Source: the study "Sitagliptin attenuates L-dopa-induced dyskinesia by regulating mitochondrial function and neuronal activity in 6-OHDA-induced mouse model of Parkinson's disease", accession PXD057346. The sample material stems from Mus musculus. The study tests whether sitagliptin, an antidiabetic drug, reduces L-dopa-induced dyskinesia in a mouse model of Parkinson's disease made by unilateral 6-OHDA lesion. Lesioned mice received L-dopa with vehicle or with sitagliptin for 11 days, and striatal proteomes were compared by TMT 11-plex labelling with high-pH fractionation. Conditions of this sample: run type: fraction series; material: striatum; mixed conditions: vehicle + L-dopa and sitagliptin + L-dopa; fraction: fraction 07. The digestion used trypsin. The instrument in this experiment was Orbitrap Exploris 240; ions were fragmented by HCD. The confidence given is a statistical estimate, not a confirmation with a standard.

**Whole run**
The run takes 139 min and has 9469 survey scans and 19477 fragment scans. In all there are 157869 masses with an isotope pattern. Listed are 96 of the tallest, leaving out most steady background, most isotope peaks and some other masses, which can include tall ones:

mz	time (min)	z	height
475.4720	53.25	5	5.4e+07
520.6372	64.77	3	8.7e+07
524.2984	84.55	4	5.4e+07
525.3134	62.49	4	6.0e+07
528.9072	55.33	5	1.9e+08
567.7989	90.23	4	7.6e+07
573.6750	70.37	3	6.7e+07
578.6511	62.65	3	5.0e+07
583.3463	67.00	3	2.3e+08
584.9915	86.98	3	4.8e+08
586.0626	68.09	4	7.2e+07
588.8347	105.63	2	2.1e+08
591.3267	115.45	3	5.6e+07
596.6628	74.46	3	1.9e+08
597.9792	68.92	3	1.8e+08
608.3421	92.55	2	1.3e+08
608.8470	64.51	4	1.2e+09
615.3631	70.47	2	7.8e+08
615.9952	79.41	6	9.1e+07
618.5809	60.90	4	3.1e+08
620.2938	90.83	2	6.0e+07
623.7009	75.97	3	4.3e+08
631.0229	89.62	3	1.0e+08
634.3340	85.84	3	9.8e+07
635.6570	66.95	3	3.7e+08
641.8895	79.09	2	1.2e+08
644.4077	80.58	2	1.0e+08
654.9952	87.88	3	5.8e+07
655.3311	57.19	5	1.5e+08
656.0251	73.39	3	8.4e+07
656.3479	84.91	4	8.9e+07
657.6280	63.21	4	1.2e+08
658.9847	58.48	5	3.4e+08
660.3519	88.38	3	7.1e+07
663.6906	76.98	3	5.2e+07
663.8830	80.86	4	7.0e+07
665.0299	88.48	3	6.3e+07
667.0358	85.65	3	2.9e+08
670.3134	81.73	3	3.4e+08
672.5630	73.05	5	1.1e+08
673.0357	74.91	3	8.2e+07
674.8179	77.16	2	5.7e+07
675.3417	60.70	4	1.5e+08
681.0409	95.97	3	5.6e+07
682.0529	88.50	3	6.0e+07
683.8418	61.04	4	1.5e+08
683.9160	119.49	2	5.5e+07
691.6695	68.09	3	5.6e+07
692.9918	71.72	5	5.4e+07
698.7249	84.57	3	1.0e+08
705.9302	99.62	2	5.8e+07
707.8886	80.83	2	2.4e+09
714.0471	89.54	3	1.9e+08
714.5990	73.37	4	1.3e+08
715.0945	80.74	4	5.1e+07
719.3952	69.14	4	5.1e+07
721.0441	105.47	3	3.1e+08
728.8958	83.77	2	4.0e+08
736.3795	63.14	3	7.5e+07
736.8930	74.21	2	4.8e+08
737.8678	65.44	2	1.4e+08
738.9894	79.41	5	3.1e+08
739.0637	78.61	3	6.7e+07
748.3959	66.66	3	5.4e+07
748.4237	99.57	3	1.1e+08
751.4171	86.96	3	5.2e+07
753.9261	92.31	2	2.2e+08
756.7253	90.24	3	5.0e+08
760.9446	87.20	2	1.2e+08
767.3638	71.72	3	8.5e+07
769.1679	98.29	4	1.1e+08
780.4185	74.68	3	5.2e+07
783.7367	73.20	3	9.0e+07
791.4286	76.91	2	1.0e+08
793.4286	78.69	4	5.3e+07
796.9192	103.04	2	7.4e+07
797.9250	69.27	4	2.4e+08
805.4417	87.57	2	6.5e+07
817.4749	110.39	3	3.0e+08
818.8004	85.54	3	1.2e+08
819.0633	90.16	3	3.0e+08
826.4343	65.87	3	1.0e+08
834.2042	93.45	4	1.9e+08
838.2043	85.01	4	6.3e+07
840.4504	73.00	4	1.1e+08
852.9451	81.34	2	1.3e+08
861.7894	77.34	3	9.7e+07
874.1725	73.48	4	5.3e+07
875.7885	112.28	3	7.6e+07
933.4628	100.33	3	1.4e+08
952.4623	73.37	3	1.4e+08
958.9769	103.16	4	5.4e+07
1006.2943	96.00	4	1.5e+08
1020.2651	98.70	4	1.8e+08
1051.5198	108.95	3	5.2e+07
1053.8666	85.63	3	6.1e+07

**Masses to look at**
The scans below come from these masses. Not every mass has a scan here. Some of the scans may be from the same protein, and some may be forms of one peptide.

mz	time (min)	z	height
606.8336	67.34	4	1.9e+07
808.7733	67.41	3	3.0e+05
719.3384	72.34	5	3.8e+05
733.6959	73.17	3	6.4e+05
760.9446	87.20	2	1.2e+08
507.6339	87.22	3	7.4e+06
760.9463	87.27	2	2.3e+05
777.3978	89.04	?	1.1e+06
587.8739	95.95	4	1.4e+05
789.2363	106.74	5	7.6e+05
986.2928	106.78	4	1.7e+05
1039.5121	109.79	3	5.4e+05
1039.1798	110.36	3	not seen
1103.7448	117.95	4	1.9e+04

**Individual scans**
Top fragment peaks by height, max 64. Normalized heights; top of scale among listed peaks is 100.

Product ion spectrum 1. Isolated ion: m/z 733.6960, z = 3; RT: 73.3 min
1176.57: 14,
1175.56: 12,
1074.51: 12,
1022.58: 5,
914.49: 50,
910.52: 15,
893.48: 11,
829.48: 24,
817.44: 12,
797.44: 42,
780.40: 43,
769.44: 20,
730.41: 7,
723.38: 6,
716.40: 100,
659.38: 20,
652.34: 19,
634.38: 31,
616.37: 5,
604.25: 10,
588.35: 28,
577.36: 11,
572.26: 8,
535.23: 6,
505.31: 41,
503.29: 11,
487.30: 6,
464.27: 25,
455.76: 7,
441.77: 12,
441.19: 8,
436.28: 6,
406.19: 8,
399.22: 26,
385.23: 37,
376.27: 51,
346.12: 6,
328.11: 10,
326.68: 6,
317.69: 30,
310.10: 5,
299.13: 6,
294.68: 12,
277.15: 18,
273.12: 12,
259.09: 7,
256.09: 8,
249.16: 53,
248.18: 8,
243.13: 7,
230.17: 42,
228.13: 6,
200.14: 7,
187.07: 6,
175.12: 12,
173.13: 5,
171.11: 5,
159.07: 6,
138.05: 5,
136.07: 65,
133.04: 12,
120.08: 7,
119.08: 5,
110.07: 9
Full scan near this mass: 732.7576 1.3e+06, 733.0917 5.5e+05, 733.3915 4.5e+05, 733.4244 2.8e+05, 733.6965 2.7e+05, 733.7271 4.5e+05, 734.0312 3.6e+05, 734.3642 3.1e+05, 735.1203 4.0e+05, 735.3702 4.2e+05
Assigned peaks:
716.40: y5-CH4SO
136.07: imm. Y
249.16: a2
376.27: y1
780.40: y5
230.17: cleaved tag
505.31: y2
588.35: y3-CH4SO
829.48: y6-CH4SO
659.38: y4-CH4SO
652.34: y3
277.15: b2
273.12: int(SAN)
294.68: y3-CH4SO++
893.48: y6
328.11: int(EES-H2O)
604.25: b5-H2O
406.19: b3
723.38: y4
346.12: int(EES)
487.30: y2-H2O
535.23: b4
326.68: y3++
Peptide matches:
#1 YIEESIGESANLLGAM[+15.9949]EK[+229.1629] (confidence 99%)
Protein: Vesicular glutamate transporter 2 (Slc17a6, Q8BLE7)

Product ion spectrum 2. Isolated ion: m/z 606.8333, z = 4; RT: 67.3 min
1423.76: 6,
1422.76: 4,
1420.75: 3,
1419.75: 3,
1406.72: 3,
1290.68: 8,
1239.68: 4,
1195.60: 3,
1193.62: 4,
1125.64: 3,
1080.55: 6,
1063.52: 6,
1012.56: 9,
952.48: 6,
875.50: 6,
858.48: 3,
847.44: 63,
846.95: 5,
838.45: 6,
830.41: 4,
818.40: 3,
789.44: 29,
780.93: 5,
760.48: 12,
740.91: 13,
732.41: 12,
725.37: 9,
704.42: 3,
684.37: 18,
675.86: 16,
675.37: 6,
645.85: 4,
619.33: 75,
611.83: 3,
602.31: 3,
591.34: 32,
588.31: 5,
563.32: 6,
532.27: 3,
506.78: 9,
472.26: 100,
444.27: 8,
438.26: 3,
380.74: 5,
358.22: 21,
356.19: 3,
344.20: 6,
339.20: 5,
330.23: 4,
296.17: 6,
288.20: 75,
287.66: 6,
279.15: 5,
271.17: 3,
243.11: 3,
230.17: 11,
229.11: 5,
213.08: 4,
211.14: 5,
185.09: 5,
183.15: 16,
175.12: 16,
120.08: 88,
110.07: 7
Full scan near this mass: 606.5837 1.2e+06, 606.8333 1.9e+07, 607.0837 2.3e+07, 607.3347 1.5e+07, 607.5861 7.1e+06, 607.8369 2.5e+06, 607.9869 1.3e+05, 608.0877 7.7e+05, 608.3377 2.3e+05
Assigned peaks:
472.26: b2
120.08: imm. F
619.33: b3
288.20: y2
847.44: b5
591.34: a3
789.44: y11++
358.22: b1
684.37: y9++
175.12: y1
183.15: int(PL-CO)
675.86: y9-NH3++
740.91: y10++
732.41: b4
760.48: y4
230.17: cleaved tag
506.78: y6++
725.37: int(HDK[+229.1629]D)
1012.56: y6
444.27: a2
110.07: imm. H
563.32: y7++
875.50: y5
675.37: y9-H2O++
780.93: y11-NH3++
588.31: int(DK[+229.1629]D)
211.14: int(PL)
229.11: int(ID)
339.20: int(PLQ)
380.74: y4++
846.95: y12++
185.09: int(DP-CO)
1239.68: y8
830.41: b5-NH3
213.08: int(DP)
330.23: a1
704.42: a4
243.11: int(QN)
1125.64: y7
438.26: y5++
611.83: y8-NH3++
271.17: y2-NH3
858.48: y5-NH3
356.19: int(LQN)
602.31: b3-NH3
Peptide matches:
#1 [+229.1629]-QNFIDPLQNLHDK[+229.1629]DLR (confidence 99%)
Protein: Endophilin-A1 (Sh3gl2, Q62420)

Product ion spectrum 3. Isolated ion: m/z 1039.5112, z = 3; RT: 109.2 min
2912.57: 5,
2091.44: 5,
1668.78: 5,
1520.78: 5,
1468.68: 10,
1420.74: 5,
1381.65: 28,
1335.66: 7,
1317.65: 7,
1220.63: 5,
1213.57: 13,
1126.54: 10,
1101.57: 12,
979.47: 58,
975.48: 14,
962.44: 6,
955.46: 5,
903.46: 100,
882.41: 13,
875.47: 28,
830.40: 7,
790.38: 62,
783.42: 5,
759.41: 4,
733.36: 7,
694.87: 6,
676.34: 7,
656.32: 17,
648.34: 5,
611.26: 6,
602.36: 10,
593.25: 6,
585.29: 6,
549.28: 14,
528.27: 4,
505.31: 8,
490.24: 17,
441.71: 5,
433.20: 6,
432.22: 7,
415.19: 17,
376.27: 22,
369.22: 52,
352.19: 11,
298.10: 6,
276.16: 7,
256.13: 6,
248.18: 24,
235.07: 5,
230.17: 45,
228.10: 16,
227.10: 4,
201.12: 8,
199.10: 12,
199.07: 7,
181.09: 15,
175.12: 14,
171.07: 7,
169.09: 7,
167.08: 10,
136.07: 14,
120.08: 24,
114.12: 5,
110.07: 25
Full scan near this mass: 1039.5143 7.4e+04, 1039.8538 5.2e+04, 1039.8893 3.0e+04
Assigned peaks:
903.46: b7
790.38: b6
979.47: y9
369.22: y3
230.17: cleaved tag
1381.65: y13
875.47: a7
120.08: imm. F
656.32: y6
490.24: y9++
181.09: int(PT-H2O)
175.12: y1
882.41: y8
1213.57: y11
199.10: int(PT)
1101.57: b9
352.19: y3-NH3
1468.68: y14
1126.54: y10
201.12: int(SL)
1335.66: b11
676.34: b4
169.09: int(PA)
432.22: b2
1317.65: b11-H2O
733.36: b5
256.13: int(SPA)
433.20: y8-NH3++
962.44: y9-NH3
611.26: int(PPEASE)
585.29: y5
648.34: a4
441.71: y8++
227.10: int(PE)
Peptide matches:
#1 [+229.1629]-DSPFGGLPTFSLAQSPASFPPEASEPPR selected as M+1 (confidence 98%)
Protein: Rho GTPase-activating protein 23 (Arhgap23, Q69ZH9)

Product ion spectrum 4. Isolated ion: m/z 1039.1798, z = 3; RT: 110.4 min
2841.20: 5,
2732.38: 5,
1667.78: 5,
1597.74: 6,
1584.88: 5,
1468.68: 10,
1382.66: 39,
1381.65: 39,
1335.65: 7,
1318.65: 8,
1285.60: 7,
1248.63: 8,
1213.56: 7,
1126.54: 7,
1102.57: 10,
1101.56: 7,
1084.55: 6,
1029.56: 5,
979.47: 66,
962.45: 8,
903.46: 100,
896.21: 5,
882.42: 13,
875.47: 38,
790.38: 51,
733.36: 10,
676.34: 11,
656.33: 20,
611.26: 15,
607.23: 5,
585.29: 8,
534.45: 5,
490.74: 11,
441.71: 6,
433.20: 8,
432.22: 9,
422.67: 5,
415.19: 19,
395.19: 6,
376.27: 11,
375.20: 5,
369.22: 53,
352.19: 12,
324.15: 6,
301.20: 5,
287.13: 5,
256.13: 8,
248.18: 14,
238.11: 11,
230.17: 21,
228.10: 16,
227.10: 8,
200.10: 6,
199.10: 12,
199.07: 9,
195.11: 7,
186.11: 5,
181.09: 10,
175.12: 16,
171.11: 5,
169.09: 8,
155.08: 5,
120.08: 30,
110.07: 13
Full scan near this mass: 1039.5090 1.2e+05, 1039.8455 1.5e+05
Assigned peaks:
903.46: b7
979.47: y9
369.22: y3
790.38: b6
1382.66: y13 isotope
1381.65: y13
875.47: a7
120.08: imm. F
230.17: cleaved tag
656.33: y6
175.12: y1
611.26: int(PPEASE)
882.42: y8
352.19: y3-NH3
199.10: int(PT)
676.34: b4
238.11: int(SPA-H2O)
181.09: int(PT-H2O)
733.36: b5
1468.68: y14
432.22: b2
962.45: y9-NH3
169.09: int(PA)
256.13: int(SPA)
227.10: int(PE)
433.20: y8-NH3++
585.29: y5
1248.63: b10
1213.56: y11
1101.56: b9
195.11: int(PP)
1126.54: y10
1335.65: b11
324.15: int(PPE)
395.19: int(PPEA)
200.10: int(AQ)
441.71: y8++
287.13: int(AQS)
1667.78: y16
171.11: int(GL)
375.20: int(FGGL)
Peptide matches:
#1 [+229.1629]-DSPFGGLPTFSLAQSPASFPPEASEPPR (confidence 99%)
Protein: Rho GTPase-activating protein 23 (Arhgap23, Q69ZH9)

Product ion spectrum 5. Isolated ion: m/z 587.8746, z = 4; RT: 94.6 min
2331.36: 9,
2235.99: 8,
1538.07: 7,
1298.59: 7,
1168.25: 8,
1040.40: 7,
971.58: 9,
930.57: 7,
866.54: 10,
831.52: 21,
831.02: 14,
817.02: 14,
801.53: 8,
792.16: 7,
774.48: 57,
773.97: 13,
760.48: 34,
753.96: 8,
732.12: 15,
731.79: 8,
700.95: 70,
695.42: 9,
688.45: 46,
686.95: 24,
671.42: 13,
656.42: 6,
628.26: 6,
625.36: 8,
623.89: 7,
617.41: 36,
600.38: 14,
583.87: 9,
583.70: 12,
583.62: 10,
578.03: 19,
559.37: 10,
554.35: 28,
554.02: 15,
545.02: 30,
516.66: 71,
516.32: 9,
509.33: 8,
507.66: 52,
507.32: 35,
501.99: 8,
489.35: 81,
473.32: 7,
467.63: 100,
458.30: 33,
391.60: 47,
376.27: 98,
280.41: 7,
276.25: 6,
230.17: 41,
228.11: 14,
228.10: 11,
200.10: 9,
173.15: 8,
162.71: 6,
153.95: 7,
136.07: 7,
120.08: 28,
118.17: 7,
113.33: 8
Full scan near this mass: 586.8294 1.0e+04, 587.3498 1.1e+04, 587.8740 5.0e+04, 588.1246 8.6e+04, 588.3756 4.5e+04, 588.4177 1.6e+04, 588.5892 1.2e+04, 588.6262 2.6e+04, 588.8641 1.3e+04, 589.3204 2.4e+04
Assigned peaks:
467.63: b6+++
376.27: y1
489.35: y2
516.66: b7+++
700.95: b6++
774.48: b7++
391.60: b4+++
688.45: y4
230.17: cleaved tag
617.41: y3
554.35: b8+++
120.08: imm. F
831.52: b8++ isotope
578.03: b9+++
600.38: y3-NH3
831.02: b8++
671.42: y4-NH3
866.54: b9++
583.62: prec-NH3++++
583.87: prec-NH3++++ isotope
200.10: int(AQ)
801.53: y5
930.57: b10++
Peptide matches:
#1 [+229.1629]-LK[+229.1629]K[+229.1629]DVEFLAQLK[+229.1629] (confidence 99%)
Protein: Phosphatidylinositol 5-phosphate 4-kinase type-2 alpha (Pip4k2a, O70172)

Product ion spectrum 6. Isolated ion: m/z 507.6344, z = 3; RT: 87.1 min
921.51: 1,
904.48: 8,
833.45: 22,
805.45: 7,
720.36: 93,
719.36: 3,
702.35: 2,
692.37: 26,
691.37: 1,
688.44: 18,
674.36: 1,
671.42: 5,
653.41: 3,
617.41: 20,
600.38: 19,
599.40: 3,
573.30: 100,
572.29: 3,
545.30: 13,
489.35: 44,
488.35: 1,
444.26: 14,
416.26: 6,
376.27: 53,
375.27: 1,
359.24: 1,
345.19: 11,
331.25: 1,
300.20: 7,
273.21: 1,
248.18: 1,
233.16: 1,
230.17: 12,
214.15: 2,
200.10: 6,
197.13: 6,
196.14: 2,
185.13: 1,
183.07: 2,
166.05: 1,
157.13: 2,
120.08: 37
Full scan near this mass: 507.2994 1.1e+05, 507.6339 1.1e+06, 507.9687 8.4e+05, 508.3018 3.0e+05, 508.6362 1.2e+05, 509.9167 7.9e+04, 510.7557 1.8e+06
Against scan 5, this peptide measures about 827.59 Da lighter. Recurring here: scan 5's y1, y2, y3 and y4.
Assigned peaks:
573.30: b3
720.36: b4
376.27: y1
489.35: y2
120.08: imm. F
692.37: a4
833.45: b5
617.41: y3
600.38: y3-NH3
688.44: y4
444.26: b2
545.30: a3
230.17: cleaved tag
345.19: b1
904.48: b6
805.45: a5
416.26: a2
200.10: int(AQ)
671.42: y4-NH3
599.40: y3-H2O
702.35: b4-H2O
157.13: int(LA-CO)
185.13: int(LA)
359.24: y1-NH3
Peptide matches:
#1 [+229.1629]-DVEFLAQLK[+229.1629] (confidence 99%)
Protein: Phosphatidylinositol 5-phosphate 4-kinase type-2 alpha (Pip4k2a, O70172) (or a close relative)

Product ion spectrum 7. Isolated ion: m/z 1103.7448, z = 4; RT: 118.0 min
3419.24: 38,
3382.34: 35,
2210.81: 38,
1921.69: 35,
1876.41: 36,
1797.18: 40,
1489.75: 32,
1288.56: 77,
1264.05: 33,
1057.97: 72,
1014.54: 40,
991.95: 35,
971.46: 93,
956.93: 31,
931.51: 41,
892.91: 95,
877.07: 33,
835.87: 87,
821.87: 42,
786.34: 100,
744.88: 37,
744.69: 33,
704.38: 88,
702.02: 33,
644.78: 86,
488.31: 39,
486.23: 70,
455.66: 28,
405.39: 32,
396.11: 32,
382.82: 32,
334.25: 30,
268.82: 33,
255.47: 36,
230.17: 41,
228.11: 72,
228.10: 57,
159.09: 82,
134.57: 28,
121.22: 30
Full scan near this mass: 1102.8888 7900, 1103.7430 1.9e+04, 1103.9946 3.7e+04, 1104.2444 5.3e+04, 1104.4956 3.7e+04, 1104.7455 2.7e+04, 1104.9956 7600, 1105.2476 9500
Assigned peaks:
786.34: b13++
971.46: b7
704.38: y6
835.87: b14++
644.78: b10++
159.09: imm. W
1288.56: b10
486.23: b7++
931.51: y8
230.17: cleaved tag
1014.54: y9-CH4SO
488.31: y4
956.93: b16++
Peptide matches:
#1 [+229.1629]-SRDNGPDGMEPEGVIESNWNEIVDSFDDM[+15.9949]NLSESLLR (confidence 60%)
Protein: Eukaryotic initiation factor 4A-I (Eif4a1, P60843), if the peptide is right

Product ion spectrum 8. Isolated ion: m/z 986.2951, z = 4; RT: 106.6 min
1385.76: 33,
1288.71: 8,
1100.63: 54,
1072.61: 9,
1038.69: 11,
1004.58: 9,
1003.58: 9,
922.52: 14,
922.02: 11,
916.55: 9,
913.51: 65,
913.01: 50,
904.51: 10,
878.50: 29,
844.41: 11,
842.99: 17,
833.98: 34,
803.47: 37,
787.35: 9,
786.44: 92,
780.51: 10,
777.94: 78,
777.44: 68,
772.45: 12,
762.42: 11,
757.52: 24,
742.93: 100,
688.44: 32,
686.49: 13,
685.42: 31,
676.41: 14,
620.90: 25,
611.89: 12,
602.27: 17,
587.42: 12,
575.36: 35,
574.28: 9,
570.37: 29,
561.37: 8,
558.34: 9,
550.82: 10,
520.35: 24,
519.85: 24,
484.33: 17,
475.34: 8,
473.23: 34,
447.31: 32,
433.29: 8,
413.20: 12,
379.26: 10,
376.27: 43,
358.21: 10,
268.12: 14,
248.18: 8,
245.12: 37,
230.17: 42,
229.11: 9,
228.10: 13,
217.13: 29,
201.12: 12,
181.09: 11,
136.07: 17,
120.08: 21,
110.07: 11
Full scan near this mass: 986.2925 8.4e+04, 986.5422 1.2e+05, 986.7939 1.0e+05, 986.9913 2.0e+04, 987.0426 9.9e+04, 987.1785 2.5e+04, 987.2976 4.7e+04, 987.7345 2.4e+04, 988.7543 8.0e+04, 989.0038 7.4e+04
Assigned peaks:
742.93: b10++
786.44: b11++
777.94: b11-H2O++ isotope
777.44: b11-H2O++
913.51: b14-NH3++
1100.63: y8
913.01: b14-H2O++
376.27: y1
230.17: cleaved tag
245.12: int(PF)
803.47: y5
575.36: y3
833.98: b12-H2O++
473.23: int(PFID)
1385.76: y11
447.31: y2
688.44: y4
685.42: b9++
878.50: b13++
217.13: int(PF-CO)
570.37: b7++
620.90: b8++
520.35: b6++ isotope
757.52: b3
519.85: b6++
120.08: imm. F
842.99: b12++
484.33: b5++
602.27: int(PFIDE)
676.41: b9-H2O++
922.52: b14++ isotope
686.49: b2
587.42: b1
611.89: b8-H2O++
413.20: int(PSID)
201.12: int(SL)
1038.69: b6
922.02: b14++
358.21: int(IPF)
550.82: y8++
379.26: b3++
1004.58: y7 isotope
1003.58: y7
916.55: y6
229.11: int(ID)
558.34: y3-NH3
1288.71: y10
561.37: b7-H2O++
Peptide matches:
#1 [+229.1629]-K[+229.1629]VAPLATTEDSLASIPFIDEPTSPSIDLQAK[+229.1629] (confidence 99%)
Protein: Rho GTPase-activating protein 23 (Arhgap23, Q69ZH9)

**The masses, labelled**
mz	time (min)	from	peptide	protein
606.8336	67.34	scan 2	[+229.1629]-QNFIDPLQNLHDK[+229.1629]DLR	Sh3gl2
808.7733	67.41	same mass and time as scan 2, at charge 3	[+229.1629]-QNFIDPLQNLHDK[+229.1629]DLR	Sh3gl2
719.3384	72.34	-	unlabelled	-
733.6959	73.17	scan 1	YIEESIGESANLLGAM[+15.9949]EK[+229.1629]	Slc17a6
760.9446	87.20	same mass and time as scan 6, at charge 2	[+229.1629]-DVEFLAQLK[+229.1629]	Pip4k2a (or a close relative)
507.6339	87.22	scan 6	[+229.1629]-DVEFLAQLK[+229.1629]	Pip4k2a (or a close relative)
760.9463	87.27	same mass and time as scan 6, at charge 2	[+229.1629]-DVEFLAQLK[+229.1629]	Pip4k2a (or a close relative)
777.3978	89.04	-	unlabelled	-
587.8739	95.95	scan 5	[+229.1629]-LK[+229.1629]K[+229.1629]DVEFLAQLK[+229.1629]	Pip4k2a
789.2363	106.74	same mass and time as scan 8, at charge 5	[+229.1629]-K[+229.1629]VAPLATTEDSLASIPFIDEPTSPSIDLQAK[+229.1629]	Arhgap23
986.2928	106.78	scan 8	[+229.1629]-K[+229.1629]VAPLATTEDSLASIPFIDEPTSPSIDLQAK[+229.1629]	Arhgap23
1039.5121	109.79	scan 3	[+229.1629]-DSPFGGLPTFSLAQSPASFPPEASEPPR selected as M+1	Arhgap23
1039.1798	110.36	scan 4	[+229.1629]-DSPFGGLPTFSLAQSPASFPPEASEPPR	Arhgap23
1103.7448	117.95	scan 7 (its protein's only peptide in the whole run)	[+229.1629]-SRDNGPDGMEPEGVIESNWNEIVDSFDDM[+15.9949]NLSESLLR (uncertain)	Eif4a1, if the peptide is right (rests on one peptide)

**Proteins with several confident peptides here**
- Scans 3, 4 and 8: 2 peptides of Rho GTPase-activating protein 23 (Arhgap23, Q69ZH9). These scans cover residues 438-465 and 528-558 of its 1483 residues.
- Scans 5 and 6: 2 peptides of Phosphatidylinositol 5-phosphate 4-kinase type-2 alpha (Pip4k2a, O70172). These scans cover residues 259-270 of its 405 residues. 1 of the peptides could also come from a close relative.